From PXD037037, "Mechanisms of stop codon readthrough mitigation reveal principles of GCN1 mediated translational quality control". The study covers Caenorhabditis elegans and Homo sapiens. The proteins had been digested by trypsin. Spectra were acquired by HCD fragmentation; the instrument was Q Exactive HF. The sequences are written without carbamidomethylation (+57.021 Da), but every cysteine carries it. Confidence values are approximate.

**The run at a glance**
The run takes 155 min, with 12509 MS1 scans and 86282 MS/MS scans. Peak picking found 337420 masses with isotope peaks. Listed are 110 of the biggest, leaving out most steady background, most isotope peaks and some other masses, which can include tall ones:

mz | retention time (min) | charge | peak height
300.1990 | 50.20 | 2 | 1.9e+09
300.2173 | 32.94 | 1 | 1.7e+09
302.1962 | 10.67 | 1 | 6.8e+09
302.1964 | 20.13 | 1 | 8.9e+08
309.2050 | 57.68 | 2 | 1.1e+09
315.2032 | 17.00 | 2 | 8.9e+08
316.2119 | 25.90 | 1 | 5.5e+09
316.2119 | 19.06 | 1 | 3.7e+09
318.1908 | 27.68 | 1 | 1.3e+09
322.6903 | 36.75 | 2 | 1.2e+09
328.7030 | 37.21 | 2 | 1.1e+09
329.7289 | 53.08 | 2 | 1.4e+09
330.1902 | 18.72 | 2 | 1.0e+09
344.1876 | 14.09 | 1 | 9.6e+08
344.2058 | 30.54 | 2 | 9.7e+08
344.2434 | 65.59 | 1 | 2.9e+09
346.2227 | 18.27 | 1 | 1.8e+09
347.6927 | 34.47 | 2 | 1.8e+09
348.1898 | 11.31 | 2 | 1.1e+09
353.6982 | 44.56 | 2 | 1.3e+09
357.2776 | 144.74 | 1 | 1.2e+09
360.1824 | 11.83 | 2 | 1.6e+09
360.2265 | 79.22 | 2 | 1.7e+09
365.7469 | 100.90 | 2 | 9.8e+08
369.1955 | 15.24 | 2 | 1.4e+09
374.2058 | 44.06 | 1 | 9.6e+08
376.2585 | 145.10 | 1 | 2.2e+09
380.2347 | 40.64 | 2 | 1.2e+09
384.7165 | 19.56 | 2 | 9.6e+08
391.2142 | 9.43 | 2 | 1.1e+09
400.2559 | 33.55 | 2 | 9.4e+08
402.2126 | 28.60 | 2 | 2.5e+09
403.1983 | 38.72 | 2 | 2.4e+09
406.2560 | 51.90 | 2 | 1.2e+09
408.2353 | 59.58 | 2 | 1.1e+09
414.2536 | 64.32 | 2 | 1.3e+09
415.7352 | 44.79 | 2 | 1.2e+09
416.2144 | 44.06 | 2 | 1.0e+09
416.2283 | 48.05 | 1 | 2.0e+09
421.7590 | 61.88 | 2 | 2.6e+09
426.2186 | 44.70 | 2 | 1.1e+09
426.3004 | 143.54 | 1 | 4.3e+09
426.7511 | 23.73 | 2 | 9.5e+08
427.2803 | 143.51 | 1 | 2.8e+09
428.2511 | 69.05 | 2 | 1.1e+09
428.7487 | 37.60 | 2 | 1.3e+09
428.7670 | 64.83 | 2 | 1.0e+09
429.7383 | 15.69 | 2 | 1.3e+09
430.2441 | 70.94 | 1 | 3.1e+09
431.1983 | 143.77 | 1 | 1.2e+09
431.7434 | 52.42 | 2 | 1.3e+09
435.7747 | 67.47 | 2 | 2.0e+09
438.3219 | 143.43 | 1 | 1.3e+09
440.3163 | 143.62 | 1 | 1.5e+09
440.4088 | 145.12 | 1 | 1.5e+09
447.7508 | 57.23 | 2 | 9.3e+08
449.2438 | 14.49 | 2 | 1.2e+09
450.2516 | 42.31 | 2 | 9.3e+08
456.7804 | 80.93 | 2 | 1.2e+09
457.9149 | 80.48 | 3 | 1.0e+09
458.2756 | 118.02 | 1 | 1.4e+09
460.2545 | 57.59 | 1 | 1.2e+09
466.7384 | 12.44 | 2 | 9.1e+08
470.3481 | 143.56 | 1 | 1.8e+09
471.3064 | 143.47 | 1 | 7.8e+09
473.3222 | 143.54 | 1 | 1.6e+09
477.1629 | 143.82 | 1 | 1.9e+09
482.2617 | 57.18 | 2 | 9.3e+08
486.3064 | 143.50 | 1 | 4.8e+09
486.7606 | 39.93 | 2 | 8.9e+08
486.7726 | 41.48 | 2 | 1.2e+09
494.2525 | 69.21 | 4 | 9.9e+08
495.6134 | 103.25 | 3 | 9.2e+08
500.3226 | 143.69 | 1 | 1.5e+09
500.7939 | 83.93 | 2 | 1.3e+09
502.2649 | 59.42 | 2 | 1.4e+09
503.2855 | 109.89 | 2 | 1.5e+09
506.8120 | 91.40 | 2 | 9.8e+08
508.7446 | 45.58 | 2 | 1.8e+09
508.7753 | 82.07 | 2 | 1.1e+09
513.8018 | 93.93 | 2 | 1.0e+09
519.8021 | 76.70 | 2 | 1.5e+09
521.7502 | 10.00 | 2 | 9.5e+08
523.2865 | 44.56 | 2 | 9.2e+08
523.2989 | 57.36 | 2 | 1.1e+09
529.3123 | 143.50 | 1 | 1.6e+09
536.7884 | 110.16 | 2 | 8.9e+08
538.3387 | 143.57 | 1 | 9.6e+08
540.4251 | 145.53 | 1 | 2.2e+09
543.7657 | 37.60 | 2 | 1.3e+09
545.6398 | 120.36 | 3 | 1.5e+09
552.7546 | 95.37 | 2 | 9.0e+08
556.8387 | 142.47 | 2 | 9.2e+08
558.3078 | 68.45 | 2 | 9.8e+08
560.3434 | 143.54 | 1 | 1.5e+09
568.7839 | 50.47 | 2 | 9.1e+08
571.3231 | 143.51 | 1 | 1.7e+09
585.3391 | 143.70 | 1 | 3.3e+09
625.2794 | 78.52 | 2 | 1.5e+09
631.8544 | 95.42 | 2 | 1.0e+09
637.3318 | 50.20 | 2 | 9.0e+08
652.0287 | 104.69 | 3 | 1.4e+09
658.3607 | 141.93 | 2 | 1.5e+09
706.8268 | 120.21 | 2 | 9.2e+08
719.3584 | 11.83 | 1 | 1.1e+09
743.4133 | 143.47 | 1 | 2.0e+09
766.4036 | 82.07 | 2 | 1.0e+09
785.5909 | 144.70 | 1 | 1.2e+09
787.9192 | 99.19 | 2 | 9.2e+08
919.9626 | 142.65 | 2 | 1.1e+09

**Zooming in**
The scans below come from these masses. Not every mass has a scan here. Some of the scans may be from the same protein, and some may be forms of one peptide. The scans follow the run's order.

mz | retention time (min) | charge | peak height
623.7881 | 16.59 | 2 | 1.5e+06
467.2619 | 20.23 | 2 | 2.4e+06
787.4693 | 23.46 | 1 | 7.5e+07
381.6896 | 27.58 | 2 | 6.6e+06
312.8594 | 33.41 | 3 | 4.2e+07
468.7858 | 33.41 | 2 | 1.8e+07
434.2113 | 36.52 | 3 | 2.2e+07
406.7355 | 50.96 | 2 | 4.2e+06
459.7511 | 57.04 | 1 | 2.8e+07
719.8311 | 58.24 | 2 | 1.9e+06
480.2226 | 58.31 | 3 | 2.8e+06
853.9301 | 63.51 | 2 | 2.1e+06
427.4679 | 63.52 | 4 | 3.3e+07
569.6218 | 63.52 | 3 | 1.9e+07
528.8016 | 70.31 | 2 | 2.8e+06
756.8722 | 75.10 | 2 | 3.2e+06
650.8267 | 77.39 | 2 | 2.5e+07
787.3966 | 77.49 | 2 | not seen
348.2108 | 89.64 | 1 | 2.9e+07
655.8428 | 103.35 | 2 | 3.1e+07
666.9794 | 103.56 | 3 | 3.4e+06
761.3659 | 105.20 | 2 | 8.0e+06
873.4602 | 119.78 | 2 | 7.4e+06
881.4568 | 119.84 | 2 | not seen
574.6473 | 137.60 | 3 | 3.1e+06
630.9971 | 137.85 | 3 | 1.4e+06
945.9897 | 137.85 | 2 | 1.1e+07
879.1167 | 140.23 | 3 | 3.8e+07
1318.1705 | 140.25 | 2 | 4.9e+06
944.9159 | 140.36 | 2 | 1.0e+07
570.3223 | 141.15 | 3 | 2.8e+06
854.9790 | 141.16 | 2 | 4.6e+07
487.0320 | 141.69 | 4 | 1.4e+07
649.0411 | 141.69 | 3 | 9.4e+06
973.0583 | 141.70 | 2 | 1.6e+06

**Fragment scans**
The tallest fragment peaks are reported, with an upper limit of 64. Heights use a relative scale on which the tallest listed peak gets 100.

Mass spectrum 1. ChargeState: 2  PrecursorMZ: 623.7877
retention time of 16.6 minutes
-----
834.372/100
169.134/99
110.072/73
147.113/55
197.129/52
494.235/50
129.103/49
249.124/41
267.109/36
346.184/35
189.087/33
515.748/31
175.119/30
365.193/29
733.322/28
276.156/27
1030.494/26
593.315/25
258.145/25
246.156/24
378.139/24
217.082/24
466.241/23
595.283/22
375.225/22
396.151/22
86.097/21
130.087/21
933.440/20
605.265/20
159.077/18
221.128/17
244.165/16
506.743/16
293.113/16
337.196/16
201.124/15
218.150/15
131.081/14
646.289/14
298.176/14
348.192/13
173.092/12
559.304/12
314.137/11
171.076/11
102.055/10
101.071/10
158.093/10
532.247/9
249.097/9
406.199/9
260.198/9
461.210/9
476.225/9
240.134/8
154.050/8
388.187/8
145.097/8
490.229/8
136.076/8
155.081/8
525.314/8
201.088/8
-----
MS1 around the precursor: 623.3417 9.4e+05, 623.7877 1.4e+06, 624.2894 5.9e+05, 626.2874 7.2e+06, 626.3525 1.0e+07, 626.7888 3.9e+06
Proposed peptide: SEPVTSNADGNR (99%)
Peak annotations: imm(E) 102.055 | y1-NH3 158.093 | y1 175.119 | a2 189.087 | b2 217.082 | int PVT 298.176 | b3 314.137 | y3 346.184 | y4 461.210 | y10-H2O++ 506.743 | y10++ 515.748 | y5 532.247 | y6 646.289 | y7 733.322 | y8 834.372 | y9 933.440 | y10 1030.494

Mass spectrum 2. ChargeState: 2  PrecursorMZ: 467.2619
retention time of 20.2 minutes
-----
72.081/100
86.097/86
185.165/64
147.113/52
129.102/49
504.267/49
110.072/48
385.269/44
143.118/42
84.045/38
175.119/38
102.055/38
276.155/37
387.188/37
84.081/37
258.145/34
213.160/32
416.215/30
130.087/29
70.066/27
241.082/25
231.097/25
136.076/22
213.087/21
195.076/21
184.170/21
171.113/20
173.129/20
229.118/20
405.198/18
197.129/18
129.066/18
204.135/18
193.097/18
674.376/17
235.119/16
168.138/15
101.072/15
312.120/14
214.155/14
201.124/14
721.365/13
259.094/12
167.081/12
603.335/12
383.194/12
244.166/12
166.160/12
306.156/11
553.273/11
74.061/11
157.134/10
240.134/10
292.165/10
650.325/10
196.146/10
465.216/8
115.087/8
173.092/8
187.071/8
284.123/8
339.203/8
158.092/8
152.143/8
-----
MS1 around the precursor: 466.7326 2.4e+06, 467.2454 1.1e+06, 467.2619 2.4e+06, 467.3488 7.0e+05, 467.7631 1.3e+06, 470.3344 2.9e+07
Proposed peptide: VIAPHPDGK (99%)
Peak annotations: imm(P) 70.066 | imm(V) 72.081 | imm(K-NH3) 84.081 | imm(L/I) 86.097 | imm(H) 110.072 | y1-H2O 129.102 | y1-NH3 130.087 | y1 147.113 | a2 185.165 | y2 204.135 | b2 213.160 | int APH 306.156 | y4 416.215 | y5 553.273 | y6 650.325 | y7 721.365
Apparently also in the isolation window: EEAVVEEK [z=2] - b2 259.094 | y2 276.155 | y3 405.198 | y4 504.267 | y5 603.335 | y6 674.376

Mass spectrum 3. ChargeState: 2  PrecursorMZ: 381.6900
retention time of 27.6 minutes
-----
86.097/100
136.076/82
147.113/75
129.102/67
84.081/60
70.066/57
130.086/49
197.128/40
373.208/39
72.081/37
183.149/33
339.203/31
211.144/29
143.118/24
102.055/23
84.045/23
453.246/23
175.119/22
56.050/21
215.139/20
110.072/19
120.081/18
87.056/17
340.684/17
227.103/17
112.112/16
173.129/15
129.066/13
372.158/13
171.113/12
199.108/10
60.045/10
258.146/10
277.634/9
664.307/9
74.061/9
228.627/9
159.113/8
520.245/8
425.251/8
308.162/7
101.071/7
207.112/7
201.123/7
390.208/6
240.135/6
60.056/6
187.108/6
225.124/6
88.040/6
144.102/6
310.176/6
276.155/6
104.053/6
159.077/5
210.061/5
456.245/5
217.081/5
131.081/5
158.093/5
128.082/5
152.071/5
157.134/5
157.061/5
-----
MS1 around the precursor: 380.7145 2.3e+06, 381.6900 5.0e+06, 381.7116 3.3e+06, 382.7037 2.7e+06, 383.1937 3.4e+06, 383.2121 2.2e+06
Proposed peptide: no reliable match

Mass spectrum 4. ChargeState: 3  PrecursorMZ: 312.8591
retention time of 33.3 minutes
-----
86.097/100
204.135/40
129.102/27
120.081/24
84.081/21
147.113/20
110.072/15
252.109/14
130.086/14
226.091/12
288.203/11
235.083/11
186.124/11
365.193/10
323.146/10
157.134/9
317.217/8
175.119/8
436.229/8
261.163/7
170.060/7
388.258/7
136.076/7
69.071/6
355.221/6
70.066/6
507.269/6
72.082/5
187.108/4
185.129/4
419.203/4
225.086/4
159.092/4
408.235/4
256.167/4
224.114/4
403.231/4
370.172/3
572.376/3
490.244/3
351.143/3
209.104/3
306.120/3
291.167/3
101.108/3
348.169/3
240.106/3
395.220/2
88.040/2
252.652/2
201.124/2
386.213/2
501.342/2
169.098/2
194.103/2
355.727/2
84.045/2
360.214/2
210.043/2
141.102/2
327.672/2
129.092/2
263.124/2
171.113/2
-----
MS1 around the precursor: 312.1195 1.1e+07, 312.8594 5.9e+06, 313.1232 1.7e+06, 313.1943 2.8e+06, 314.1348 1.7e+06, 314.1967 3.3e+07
Proposed peptide: INHAIAIGK (99%)
Peak annotations: imm(K-NH3) 84.081 | imm(L/I) 86.097 | imm(K) 101.108 | imm(H) 110.072 | y1-H2O 129.102 | y1-NH3 130.086 | y1 147.113 | int AI-CO 157.134 | int IG 171.113 | int AI 185.129 | y2-H2O 186.124 | y2-NH3 187.108 | y2 204.135 | int HA 209.104 | int NH-CO 224.114 | int NH 252.109 | int AIA 256.167 | y3 317.217 | int NHA 323.146 | b3-NH3 348.169 | y7++ 355.221 | b3 365.193 | y4 388.258 | a4 408.235 | b4-NH3 419.203 | b4 436.229 | y5 501.342 | y6 572.376

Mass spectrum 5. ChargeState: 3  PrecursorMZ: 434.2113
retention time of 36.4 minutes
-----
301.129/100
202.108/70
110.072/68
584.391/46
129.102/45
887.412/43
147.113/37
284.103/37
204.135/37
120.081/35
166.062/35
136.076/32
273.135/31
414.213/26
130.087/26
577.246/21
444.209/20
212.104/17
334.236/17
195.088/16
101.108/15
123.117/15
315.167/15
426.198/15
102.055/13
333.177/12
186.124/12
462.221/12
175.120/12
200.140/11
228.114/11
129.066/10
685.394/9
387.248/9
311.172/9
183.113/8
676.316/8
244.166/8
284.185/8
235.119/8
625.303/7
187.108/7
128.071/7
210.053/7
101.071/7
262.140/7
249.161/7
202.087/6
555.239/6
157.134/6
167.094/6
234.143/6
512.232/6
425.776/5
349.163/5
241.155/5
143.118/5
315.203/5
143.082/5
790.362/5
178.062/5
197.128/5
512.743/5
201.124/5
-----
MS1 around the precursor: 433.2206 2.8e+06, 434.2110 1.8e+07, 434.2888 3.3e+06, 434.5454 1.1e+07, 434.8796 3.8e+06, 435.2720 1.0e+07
Proposed peptide: IYHPNVDEEGK (99%)
Peak annotations: imm(K) 101.108 | imm(E) 102.055 | imm(H) 110.072 | y1-H2O 129.102 | y1-NH3 130.087 | imm(Y) 136.076 | y1 147.113 | y3++ 167.094 | y2-H2O 186.124 | y2-NH3 187.108 | y2 204.135 | a2 249.161 | int PNV 311.172 | y3-H2O 315.167 | y3 333.177 | int HPN 349.163 | b3 414.213 | int PNVD 426.198 | y8++ 444.209 | y4 462.221 | y9++ 512.743 | int PNVDE 555.239 | y5 577.246 | b5 625.303 | y6 676.316 | y7 790.362 | y8 887.412

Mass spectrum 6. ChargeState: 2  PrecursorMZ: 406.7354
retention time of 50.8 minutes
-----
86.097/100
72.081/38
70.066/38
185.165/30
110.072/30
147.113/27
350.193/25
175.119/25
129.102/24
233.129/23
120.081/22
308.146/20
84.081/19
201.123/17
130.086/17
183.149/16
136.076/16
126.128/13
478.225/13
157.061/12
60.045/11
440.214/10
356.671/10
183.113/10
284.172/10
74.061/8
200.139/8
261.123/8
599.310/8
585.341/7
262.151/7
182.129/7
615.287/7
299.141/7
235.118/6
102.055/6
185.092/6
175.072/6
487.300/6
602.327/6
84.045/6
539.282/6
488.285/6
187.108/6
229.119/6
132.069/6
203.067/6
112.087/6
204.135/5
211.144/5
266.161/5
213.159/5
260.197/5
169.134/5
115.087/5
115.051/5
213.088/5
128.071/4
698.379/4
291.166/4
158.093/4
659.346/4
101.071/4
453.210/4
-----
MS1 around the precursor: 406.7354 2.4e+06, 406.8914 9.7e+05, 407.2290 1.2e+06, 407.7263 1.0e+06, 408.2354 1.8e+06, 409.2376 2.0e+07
Proposed peptide: NIPDVVR (60%) / PGAVDVVR (20%)
Another sequence also explains some of the peaks.
Peak annotations (first sequence): imm(P) 70.066 | imm(V) 72.081 | imm(L/I) 86.097 | imm(R-NH3) 112.087 | y1-NH3 158.093 | y1 175.119 | a2 200.139 | b4 440.214 | y4 488.285 | b5 539.282 | y5 585.341

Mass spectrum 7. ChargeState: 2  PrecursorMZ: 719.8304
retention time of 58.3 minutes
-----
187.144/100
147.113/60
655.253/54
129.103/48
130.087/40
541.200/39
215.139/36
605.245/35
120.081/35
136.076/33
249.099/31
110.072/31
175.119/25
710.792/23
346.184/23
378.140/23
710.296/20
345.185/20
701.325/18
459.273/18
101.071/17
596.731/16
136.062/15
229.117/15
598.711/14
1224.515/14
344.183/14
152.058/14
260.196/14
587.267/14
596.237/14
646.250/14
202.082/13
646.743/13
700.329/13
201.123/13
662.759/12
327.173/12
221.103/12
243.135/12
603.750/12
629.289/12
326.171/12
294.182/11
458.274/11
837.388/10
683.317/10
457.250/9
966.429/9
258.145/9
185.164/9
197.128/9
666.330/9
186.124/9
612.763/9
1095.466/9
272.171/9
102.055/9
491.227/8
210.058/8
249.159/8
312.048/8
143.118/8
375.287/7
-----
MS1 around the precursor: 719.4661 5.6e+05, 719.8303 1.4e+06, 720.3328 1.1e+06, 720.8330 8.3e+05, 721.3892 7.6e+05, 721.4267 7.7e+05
Proposed peptide: TIEEEHAGDYFK (99%)
Peak annotations: imm(E) 102.055 | imm(H) 110.072 | imm(F) 120.081 | y1-H2O 129.103 | y1-NH3 130.087 | imm(Y) 136.076 | y1 147.113 | a2 187.144 | b2-H2O 197.128 | b2 215.139 | int IE 243.135 | y2 294.182 | b3-H2O 326.171 | b3 344.183 | y3 457.250 | y10-H2O++ 603.750 | y10++ 612.763 | y5 629.289 | y6 700.329 | y7 837.388 | y8 966.429 | y9 1095.466 | y10 1224.515

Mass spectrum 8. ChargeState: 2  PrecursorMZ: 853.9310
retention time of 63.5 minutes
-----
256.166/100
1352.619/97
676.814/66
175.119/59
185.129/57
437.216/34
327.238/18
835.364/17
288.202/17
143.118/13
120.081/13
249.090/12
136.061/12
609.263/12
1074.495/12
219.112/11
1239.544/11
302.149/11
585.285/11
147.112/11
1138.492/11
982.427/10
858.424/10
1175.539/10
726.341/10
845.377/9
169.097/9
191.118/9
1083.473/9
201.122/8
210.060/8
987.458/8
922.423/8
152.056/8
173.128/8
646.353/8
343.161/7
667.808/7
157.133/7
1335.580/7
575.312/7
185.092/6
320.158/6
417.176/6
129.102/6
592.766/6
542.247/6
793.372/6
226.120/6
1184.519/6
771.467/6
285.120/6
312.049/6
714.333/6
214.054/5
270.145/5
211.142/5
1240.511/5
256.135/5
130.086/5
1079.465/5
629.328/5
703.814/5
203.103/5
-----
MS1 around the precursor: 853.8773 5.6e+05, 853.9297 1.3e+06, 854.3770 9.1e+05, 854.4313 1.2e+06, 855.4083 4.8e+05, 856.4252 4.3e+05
Proposed peptide: LAAVPATTHMEHLCR (98%)
Peak annotations: a2 157.133 | int PA 169.097 | y1 175.119 | int TT-H2O 185.092 | b2 185.129 | int TT 203.103 | b3 256.166 | int PAT 270.145 | y8++ 542.247 | y4 585.285 | y9++ 592.766 | y11-H2O++ 667.808 | y11++ 676.814 | y5 714.333 | y12++ 726.341 | y6 845.377 | y7 982.427 | y8 1083.473 | y9 1184.519 | y11-NH3 1335.580 | y11 1352.619

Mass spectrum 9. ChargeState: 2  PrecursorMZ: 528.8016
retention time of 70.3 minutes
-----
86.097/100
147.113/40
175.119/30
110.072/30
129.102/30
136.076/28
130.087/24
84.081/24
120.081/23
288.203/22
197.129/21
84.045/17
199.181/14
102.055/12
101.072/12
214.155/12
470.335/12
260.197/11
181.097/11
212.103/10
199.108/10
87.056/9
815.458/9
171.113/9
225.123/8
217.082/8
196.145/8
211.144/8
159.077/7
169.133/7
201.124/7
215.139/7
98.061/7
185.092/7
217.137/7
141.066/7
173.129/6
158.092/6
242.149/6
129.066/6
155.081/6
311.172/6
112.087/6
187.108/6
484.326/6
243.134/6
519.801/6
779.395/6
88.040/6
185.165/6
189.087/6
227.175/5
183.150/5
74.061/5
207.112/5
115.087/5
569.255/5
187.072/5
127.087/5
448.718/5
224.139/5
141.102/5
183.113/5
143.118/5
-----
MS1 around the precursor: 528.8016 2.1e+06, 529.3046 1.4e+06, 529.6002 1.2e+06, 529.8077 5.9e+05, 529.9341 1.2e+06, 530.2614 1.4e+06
Proposed peptide: QLSEEPLIK (70%)
Peak annotations: imm(E-H2O) 84.045 | imm(K-NH3) 84.081 | imm(L/I) 86.097 | a1 101.072 | imm(E) 102.055 | y1-H2O 129.102 | y1-NH3 130.087 | y1 147.113 | a2 214.155 | b2-H2O 224.139 | b2-NH3 225.123 | b2 242.149 | y2 260.197 | b3-H2O 311.172 | y4 470.335 | precursor-H2O++ 519.801 | b5-H2O 569.255 | b7-H2O 779.395 | y7 815.458

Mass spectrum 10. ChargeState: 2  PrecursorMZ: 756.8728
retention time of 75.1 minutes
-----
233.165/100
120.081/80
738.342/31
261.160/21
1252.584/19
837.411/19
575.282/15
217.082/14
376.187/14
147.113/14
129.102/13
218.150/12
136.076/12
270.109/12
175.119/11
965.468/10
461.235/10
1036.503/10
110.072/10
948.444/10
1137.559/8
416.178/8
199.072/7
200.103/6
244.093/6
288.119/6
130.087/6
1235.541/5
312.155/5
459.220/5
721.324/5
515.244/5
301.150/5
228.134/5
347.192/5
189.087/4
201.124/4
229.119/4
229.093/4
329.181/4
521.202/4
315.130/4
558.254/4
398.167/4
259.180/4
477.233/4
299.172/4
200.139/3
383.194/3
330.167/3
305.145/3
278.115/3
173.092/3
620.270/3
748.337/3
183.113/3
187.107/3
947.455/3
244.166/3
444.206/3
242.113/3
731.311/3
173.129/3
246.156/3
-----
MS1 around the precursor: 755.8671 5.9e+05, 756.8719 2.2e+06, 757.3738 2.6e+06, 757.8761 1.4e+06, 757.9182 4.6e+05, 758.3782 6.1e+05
Proposed peptide: FIDTAQVYNNEAK (99%)
Peak annotations: imm(F) 120.081 | y1-H2O 129.102 | y1-NH3 130.087 | imm(Y) 136.076 | y1 147.113 | int TA 173.092 | int DT-CO 189.087 | int DT-H2O 199.072 | int AQ 200.103 | y2-H2O 200.139 | y2-NH3 201.124 | int DT 217.082 | y2 218.150 | int QV 228.134 | int NN 229.093 | int ID 229.119 | a2 233.165 | int NE 244.093 | b2 261.160 | int DTA-H2O 270.109 | int YN 278.115 | int DTA 288.119 | int AQV 299.172 | int TAQ 301.150 | int NEA 315.130 | y3-H2O 329.181 | y3-NH3 330.167 | y3 347.192 | b3 376.187 | int DTAQ 416.178 | y4-NH3 444.206 | b4-H2O 459.220 | y4 461.235 | b4 477.233 | int YNNE 521.202 | y5-NH3 558.254 | y5 575.282 | y6 738.342 | y7 837.411 | y8-H2O 947.455 | y8-NH3 948.444 | y8 965.468 | y9 1036.503 | y10 1137.559 | y11 1252.584

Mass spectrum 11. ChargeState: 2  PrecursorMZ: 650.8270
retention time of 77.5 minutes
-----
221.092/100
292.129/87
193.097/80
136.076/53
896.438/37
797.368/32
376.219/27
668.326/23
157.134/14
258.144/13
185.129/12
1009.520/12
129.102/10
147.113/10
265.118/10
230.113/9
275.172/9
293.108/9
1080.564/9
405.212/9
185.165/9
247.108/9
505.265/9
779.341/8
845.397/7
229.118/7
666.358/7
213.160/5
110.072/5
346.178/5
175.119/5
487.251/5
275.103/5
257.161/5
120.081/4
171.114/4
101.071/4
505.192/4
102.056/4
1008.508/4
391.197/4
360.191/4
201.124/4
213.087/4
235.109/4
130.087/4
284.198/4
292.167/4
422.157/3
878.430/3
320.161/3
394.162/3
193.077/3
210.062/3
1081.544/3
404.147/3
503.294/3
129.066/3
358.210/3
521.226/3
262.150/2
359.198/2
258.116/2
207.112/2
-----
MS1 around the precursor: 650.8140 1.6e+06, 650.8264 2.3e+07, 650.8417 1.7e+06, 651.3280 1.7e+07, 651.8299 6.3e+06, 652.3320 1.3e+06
Proposed peptide: GYALVEYETQK (99%)
Peak annotations: imm(Q) 101.071 | imm(E) 102.056 | y1-H2O 129.102 | y1-NH3 130.087 | imm(Y) 136.076 | y1 147.113 | int AL-CO 157.134 | int AL 185.129 | int LV-CO 185.165 | a2 193.097 | int VE-CO 201.124 | int YA-CO 207.112 | int LV 213.160 | b2 221.092 | int VE 229.118 | int TQ 230.113 | int YA 235.109 | y2-H2O 257.161 | y2-NH3 258.144 | y2 275.172 | int ALV 284.198 | b3 292.129 | y3-H2O 358.210 | y3 376.219 | int YET 394.162 | int EYE-H2O 404.147 | b4 405.212 | int EYE 422.157 | y4-H2O 487.251 | y4 505.265 | int VEYE 521.226 | y5 668.326 | y6 797.368 | y7-H2O 878.430 | y7 896.438 | y8 1009.520 | y9 1080.564

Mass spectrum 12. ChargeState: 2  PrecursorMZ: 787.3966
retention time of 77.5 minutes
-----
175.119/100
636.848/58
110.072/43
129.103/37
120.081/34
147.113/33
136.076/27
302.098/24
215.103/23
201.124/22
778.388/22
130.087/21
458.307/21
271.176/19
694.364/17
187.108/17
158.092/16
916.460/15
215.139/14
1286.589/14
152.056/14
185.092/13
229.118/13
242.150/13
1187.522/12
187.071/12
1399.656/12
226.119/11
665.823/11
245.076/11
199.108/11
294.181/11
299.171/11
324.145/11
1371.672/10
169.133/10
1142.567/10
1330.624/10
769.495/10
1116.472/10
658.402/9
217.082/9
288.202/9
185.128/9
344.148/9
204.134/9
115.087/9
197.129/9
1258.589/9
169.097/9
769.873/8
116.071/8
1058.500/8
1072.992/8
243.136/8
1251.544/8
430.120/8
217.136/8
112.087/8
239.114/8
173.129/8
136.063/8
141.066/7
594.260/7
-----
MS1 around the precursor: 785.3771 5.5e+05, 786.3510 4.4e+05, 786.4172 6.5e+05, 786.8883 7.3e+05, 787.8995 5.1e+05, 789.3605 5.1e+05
Proposed peptide: GEDLSREEAEAVLR (99%)
Peak annotations: imm(R-NH3) 112.087 | y1-NH3 158.092 | y1 175.119 | b2 187.071 | y2-NH3 271.176 | y2 288.202 | b3 302.098 | y4 458.307 | b11++ 594.260 | y11++ 636.848 | y12++ 694.364 | precursor-H2O++ 778.388 | y8 916.460 | b10 1116.472 | y10-NH3 1142.567 | b11 1187.522 | a12 1258.589 | b12 1286.589 | a13 1371.672 | b13 1399.656

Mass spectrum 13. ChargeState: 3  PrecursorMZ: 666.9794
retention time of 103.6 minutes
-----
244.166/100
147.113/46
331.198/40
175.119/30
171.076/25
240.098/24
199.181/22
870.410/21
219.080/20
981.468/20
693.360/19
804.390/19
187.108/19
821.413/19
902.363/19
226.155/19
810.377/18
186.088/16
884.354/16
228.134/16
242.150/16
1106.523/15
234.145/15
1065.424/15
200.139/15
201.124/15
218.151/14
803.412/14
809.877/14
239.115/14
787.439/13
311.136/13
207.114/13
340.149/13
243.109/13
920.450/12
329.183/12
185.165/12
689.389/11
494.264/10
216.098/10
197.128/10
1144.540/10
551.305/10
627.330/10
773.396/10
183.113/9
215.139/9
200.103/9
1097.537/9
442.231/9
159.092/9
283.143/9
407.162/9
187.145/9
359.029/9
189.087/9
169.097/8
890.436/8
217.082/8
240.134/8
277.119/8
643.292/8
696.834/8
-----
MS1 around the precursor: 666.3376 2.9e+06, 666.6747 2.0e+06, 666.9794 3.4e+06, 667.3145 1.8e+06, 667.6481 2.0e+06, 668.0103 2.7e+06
Proposed peptide: QDYHEASAYIQAQFEAK (99%)
Peak annotations: y1 147.113 | y2-H2O 200.139 | y2-NH3 201.124 | a2 216.098 | y2 218.151 | y3-H2O 329.183 | b3 407.162 | y4 494.264 | y6 693.360 | y7-H2O 803.412 | y7-NH3 804.390 | y7 821.413 | b8-H2O 884.354 | b8 902.363 | b9 1065.424

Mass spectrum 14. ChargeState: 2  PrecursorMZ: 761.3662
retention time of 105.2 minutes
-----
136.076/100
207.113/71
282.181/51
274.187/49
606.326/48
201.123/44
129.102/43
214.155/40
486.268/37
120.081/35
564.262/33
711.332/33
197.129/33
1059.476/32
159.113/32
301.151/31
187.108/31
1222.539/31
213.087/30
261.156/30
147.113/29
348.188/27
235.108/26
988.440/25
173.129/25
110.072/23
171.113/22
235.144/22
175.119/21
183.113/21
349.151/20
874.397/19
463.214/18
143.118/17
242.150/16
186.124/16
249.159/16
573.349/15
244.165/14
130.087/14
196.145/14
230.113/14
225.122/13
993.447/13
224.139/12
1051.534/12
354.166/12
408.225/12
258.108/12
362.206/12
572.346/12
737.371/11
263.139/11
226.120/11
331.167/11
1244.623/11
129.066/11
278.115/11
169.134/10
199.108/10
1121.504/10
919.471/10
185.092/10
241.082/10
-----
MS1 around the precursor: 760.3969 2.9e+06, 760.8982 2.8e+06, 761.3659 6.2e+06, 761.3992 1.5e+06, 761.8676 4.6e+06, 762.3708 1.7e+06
Proposed peptide: LSVYANYFTDSNK (99%)
Peak annotations: imm(F) 120.081 | y1-H2O 129.102 | y1-NH3 130.087 | imm(Y) 136.076 | y1 147.113 | a2 173.129 | b2-H2O 183.113 | b2 201.123 | y2 261.156 | b3-H2O 282.181 | y3 348.188 | int YAN 349.151 | y4 463.214 | y5 564.262 | y6 711.332 | y7 874.397 | y8 988.440 | y9 1059.476 | y10 1222.539

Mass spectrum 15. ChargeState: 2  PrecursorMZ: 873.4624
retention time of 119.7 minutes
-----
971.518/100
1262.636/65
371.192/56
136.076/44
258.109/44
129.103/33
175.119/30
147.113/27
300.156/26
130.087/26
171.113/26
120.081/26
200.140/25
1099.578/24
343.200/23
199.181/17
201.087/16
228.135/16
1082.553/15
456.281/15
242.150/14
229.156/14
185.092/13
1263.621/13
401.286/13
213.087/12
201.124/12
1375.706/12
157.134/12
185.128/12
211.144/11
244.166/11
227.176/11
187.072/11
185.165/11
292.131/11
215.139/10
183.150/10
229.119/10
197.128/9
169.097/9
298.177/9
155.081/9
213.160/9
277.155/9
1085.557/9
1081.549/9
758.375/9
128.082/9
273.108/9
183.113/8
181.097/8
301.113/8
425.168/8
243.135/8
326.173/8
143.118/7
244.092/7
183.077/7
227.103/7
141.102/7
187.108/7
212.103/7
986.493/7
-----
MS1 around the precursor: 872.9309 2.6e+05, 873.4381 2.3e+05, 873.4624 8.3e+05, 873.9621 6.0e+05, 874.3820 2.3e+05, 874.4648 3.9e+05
Proposed peptide: LGEAIYQPTEQDILR (99%)
Peak annotations: imm(Y) 136.076 | a2 143.118 | int AI-CO 157.134 | b2 171.113 | y1 175.119 | int EA-H2O 183.077 | int AI 185.128 | int GE 187.072 | int IL-CO 199.181 | int EA 201.087 | int DI-CO 201.124 | int IL 227.176 | int DI 229.119 | int QD 244.092 | int EQ 258.109 | int IY 277.155 | int YQ 292.131 | b3 300.156 | a4 343.200 | b4 371.192 | y3 401.286 | b7-NH3 758.375 | y8 971.518 | y9-NH3 1082.553 | y9 1099.578 | y10 1262.636

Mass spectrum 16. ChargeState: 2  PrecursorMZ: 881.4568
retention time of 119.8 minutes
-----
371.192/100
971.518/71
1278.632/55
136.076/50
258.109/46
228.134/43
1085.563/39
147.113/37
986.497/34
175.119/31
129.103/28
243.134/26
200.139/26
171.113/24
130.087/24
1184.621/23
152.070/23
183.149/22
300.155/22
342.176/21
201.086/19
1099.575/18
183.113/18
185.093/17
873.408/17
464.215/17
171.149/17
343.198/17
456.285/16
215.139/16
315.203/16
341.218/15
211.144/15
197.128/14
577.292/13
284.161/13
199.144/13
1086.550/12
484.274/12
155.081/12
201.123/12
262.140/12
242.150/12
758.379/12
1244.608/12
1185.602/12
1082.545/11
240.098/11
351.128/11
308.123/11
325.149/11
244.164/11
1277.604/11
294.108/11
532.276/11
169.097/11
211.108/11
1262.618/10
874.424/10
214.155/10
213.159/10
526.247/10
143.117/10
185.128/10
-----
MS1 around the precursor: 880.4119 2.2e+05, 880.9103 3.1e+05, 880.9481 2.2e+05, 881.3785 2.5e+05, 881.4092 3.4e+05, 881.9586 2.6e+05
Proposed peptide: none found

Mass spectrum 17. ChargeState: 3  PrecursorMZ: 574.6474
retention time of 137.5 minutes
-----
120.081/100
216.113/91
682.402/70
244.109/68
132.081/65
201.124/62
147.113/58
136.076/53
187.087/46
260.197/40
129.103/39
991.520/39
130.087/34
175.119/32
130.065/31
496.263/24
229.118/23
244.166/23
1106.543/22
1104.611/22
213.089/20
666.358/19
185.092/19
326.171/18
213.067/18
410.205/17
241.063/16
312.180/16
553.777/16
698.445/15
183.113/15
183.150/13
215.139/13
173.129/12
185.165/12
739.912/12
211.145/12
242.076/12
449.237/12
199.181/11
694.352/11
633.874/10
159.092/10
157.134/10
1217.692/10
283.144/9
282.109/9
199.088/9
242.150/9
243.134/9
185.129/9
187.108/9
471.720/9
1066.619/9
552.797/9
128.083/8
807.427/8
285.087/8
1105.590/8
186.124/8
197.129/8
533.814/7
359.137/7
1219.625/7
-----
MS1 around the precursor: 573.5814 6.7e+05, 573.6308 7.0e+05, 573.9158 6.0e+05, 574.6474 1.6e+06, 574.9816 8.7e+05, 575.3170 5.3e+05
Proposed peptide: GWDPSLPRDPVEILK (99%)
Peak annotations: y1-H2O 129.103 | y1-NH3 130.087 | y1 147.113 | imm(W) 159.092 | a2 216.113 | b2 244.109 | y2 260.197 | int PVE 326.171 | b3 359.137 | y9++ 533.814 | y11++ 633.874 | int PSLPRD 666.358 | y12++ 682.402 | int PRDPVE 694.352 | y6 698.445 | y13++ 739.912 | y9 1066.619

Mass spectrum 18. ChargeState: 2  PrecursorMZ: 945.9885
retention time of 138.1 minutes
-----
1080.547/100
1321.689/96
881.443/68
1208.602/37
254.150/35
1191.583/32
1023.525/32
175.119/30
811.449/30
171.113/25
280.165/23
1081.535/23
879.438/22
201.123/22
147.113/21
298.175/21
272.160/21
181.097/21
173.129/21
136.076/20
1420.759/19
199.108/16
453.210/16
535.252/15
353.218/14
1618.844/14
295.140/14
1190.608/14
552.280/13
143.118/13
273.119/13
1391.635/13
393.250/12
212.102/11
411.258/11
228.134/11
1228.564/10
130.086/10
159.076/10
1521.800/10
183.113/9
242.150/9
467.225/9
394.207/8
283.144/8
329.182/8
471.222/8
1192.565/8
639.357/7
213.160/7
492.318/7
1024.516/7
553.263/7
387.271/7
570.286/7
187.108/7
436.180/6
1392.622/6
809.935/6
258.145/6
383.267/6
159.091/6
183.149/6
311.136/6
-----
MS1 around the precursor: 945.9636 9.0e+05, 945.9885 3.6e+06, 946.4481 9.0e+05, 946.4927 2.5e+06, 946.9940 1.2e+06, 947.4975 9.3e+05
Proposed peptide: SANPTVLQGPDNYFLVR (99%)
Peak annotations: imm(Y) 136.076 | b2 159.076 | int PT-CO 171.113 | int TV-CO 173.129 | y1 175.119 | int PT-H2O 181.097 | int TV-H2O 183.113 | int PT 199.108 | int TV 201.123 | int NP 212.102 | int VL 213.160 | int LQ 242.150 | b3 273.119 | int PTV-H2O 280.165 | int PTV 298.175 | y3 387.271 | int PTVL 411.258 | b5-H2O 453.210 | b5 471.222 | b6-H2O 552.280 | b6-NH3 553.263 | b6 570.286 | y14++ 809.935 | y6 811.449 | y8 1023.525 | b11 1080.547 | y10-H2O 1190.608 | y10-NH3 1191.583 | y10 1208.602 | y11 1321.689 | y12 1420.759 | y13 1521.800 | y14 1618.844

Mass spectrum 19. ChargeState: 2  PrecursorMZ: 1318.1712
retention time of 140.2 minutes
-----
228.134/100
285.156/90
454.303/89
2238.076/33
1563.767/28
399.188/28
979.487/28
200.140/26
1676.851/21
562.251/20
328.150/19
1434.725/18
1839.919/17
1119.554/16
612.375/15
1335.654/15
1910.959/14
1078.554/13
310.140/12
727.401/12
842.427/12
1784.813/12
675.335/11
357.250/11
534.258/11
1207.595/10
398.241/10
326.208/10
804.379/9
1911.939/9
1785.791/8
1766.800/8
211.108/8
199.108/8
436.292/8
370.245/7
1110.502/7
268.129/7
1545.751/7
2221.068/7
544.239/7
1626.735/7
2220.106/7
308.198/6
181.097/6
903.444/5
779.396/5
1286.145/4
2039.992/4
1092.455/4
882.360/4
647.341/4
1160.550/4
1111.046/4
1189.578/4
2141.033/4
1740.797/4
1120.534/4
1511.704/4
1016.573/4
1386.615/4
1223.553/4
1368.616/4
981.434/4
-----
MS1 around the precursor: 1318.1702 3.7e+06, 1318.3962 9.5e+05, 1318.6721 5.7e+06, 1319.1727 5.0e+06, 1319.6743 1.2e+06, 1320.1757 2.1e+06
Proposed peptide: NIGLPTEAYIEVQEVHDDGTPPIK (99%)
Peak annotations: int PT-H2O 181.097 | int PT 199.108 | a2 200.140 | b2-NH3 211.108 | b2 228.134 | b3-NH3 268.129 | b3 285.156 | int PPI 308.198 | int PTE-H2O 310.140 | int PTE 328.150 | y3 357.250 | a4 370.245 | b4 398.241 | int PTEA 399.188 | y4-H2O 436.292 | y4 454.303 | int PTEAY 562.251 | y6 612.375 | int PTEAYI 675.335 | y7 727.401 | b8-NH3 779.396 | y8 842.427 | y9 979.487 | y10 1078.554 | y20-NH3++ 1111.046 | y20++ 1119.554 | y11-H2O 1189.578 | y11 1207.595 | y12 1335.654 | y13 1434.725 | y14-H2O 1545.751 | y14 1563.767 | y15 1676.851 | y16 1839.919 | y17 1910.959 | y18 2039.992 | y19 2141.033 | y20-NH3 2221.068 | y20 2238.076

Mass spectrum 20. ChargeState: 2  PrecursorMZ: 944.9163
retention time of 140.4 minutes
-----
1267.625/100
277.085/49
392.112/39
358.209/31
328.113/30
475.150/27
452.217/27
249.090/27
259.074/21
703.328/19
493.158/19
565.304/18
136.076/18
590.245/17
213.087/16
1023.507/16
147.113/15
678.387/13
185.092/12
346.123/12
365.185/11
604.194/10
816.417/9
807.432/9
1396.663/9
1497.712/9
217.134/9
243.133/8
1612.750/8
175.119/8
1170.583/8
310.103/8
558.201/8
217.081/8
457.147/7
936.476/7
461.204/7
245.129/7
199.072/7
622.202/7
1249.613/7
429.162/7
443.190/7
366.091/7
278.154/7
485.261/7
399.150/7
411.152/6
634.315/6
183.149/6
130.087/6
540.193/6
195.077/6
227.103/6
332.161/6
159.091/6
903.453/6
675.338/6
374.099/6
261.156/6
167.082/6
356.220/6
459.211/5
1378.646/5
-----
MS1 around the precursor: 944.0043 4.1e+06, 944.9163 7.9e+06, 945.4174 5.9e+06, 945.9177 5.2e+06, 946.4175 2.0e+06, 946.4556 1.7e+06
Proposed peptide: M(ox)EDTEPFSEELLSSMK (99%)
Peak annotations: y1-NH3 130.087 | y1 147.113 | int DT-H2O 199.072 | b2-CH4SO 213.087 | int DT 217.081 | int PF-CO 217.134 | int EP 227.103 | int EL 243.133 | int PF 245.129 | a2 249.090 | b2-H2O 259.074 | b2 277.085 | y2 278.154 | b3-CH4SO 328.113 | int PFS 332.161 | int EDT 346.123 | int ELL 356.220 | y3 365.185 | b3-H2O 374.099 | b3 392.112 | b4-CH4SO 429.162 | y4 452.217 | int SEEL 459.211 | int EPFS 461.204 | b4-H2O 475.150 | int EELL 485.261 | b4 493.158 | b5-CH4SO 558.201 | y5 565.304 | int PFSEE 590.245 | b5-H2O 604.194 | b5 622.202 | y11++ 634.315 | y6 678.387 | int PFSEEL 703.328 | y7 807.432 | y8 936.476 | y9 1023.507 | y10 1170.583 | y11-H2O 1249.613 | y11 1267.625 | y12-H2O 1378.646 | y12 1396.663 | y13 1497.712 | y14 1612.750

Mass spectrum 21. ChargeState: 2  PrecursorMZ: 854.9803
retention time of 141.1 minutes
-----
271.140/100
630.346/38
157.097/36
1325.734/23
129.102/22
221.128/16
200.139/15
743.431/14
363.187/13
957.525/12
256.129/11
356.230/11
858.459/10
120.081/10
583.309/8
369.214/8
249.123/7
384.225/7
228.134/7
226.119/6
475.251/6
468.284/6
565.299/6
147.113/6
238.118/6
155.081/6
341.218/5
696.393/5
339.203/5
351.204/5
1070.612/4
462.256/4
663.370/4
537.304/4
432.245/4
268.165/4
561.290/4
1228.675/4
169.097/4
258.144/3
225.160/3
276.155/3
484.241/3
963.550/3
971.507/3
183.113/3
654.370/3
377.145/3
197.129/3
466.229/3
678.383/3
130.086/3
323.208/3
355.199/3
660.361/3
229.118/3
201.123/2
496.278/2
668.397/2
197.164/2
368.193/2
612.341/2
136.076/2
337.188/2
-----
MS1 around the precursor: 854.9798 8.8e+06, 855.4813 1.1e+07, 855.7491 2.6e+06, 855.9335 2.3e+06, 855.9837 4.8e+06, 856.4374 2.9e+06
Proposed peptide: GVNLPGTIVDLPAVSEK (99%)
Peak annotations: a2 129.102 | y1-NH3 130.086 | y1 147.113 | int PG 155.081 | b2 157.097 | int PA 169.097 | int NL-CO 200.139 | int DL-CO 201.123 | int NL 228.134 | int DL 229.118 | int PGT-H2O 238.118 | int PGT 256.129 | y2-H2O 258.144 | int LPG 268.165 | b3 271.140 | y2 276.155 | int PAVS 355.199 | a4 356.230 | y3 363.187 | int LPGT 369.214 | b4 384.225 | y4 462.256 | int PGTIV 468.284 | int PAVSE 484.241 | int PGTIVD 583.309 | y6-H2O 612.341 | y6 630.346 | y13-H2O++ 654.370 | y13++ 663.370 | y7 743.431 | y8 858.459 | y9 957.525 | y10 1070.612 | y12 1228.675 | y13 1325.734

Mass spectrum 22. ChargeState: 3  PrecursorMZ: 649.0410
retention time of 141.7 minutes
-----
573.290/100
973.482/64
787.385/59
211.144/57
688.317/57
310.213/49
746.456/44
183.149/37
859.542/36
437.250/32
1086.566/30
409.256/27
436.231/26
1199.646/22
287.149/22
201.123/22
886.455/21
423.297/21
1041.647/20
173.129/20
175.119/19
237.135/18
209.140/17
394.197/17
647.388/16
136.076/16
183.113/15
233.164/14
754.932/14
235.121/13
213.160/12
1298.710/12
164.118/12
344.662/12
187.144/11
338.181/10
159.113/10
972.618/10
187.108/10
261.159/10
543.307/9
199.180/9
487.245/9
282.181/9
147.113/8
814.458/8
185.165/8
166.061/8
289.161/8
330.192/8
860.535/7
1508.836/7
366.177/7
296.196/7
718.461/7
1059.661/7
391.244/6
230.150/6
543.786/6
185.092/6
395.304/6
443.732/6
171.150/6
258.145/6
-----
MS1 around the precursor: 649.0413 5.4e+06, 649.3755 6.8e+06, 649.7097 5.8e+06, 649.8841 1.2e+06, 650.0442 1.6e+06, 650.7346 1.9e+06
Proposed peptide: VTVHPLVLLSVVDHFNR (99%)
Peak annotations: int SV-CO 159.113 | a2 173.129 | y1 175.119 | b2-H2O 183.113 | int PL-CO 183.149 | int LV-CO 185.165 | int SV 187.108 | b2 201.123 | int VH-CO 209.140 | int PL 211.144 | int LV 213.160 | int HP 235.121 | int VH 237.135 | b3-H2O 282.181 | y4++ 287.149 | y2 289.161 | int PLV 310.213 | int TVH 338.181 | y5++ 344.662 | y6++ 394.197 | a4 409.256 | int PLVL 423.297 | y3 436.231 | b4 437.250 | y7++ 443.732 | y8++ 487.245 | y9++ 543.786 | y4 573.290 | b6 647.388 | y5 688.317 | a7 718.461 | b7 746.456 | y13++ 754.932 | y6 787.385 | y14-H2O++ 814.458 | b8 859.542 | y7 886.455 | b9 972.618 | y8 973.482 | b10-H2O 1041.647 | b10 1059.661 | y9 1086.566 | y10 1199.646 | y11 1298.710

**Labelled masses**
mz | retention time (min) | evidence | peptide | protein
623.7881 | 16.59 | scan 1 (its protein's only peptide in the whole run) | SEPVTSNADGNR | C2H2-type domain-containing protein (Q9U1T1) (rests on one peptide)
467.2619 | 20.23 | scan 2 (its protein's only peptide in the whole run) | VIAPHPDGK | smr-1 (rests on one peptide)
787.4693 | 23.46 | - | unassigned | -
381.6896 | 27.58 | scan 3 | unassigned | -
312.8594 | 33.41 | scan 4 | INHAIAIGK | pyk-1
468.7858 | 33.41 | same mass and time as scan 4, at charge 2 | INHAIAIGK | pyk-1
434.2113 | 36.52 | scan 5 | IYHPNVDEEGK | ubc-18
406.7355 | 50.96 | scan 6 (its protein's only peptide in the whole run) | NIPDVVR (uncertain) | SPHKAP, if the peptide is right (rests on one peptide)
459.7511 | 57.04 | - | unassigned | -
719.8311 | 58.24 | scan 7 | TIEEEHAGDYFK | pyk-1
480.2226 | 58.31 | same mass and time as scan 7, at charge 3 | TIEEEHAGDYFK | pyk-1
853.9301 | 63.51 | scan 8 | LAAVPATTHMEHLCR | pyk-1
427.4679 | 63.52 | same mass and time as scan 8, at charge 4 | LAAVPATTHMEHLCR | pyk-1
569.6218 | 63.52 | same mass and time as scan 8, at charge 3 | LAAVPATTHMEHLCR | pyk-1
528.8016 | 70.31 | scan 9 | QLSEEPLIK (uncertain) | C35D10.6, if the peptide is right
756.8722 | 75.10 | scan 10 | FIDTAQVYNNEAK | C35D10.6
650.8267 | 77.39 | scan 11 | GYALVEYETQK | rnp-4
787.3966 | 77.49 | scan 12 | GEDLSREEAEAVLR | pbs-7
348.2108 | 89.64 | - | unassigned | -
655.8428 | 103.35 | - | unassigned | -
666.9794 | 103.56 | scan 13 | QDYHEASAYIQAQFEAK | goa-1
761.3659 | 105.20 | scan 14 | LSVYANYFTDSNK | CUB-like domain-containing protein (Q9XUA9)
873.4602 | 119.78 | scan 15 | LGEAIYQPTEQDILR | goa-1
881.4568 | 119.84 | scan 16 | unassigned | -
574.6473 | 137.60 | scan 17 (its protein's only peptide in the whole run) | GWDPSLPRDPVEILK | ddb-1 (rests on one peptide)
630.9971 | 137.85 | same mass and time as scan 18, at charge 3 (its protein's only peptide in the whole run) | SANPTVLQGPDNYFLVR | tag-340 (rests on one peptide)
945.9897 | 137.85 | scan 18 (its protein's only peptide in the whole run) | SANPTVLQGPDNYFLVR | tag-340 (rests on one peptide)
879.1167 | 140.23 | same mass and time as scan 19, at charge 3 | NIGLPTEAYIEVQEVHDDGTPPIK | rpn-8
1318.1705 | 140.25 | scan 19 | NIGLPTEAYIEVQEVHDDGTPPIK | rpn-8
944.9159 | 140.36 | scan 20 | M(ox)EDTEPFSEELLSSMK | goa-1
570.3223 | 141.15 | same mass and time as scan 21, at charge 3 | GVNLPGTIVDLPAVSEK | pyk-1
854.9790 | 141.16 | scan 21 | GVNLPGTIVDLPAVSEK | pyk-1
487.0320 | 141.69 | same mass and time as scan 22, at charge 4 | VTVHPLVLLSVVDHFNR | rpn-8
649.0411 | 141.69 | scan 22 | VTVHPLVLLSVVDHFNR | rpn-8
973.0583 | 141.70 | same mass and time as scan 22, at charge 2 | VTVHPLVLLSVVDHFNR | rpn-8

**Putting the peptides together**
- Scans 4, 7, 8 and 21: 4 peptides of Pyruvate kinase (pyk-1, B7WNA0). These scans cover residues 388-399, 404-418, 590-606 and 872-880 of its 913 residues.
- Scans 13, 15 and 20: 3 peptides of Guanine nucleotide-binding protein G(o) subunit alpha (goa-1, P51875). These scans cover residues 114-129, 163-177 and 295-311 of its 354 residues.
- Scans 19 and 22: 2 peptides of 26S proteasome non-ATPase regulatory subunit 7 (rpn-8, O61792). These scans cover residues 41-57 and 163-186 of its 362 residues.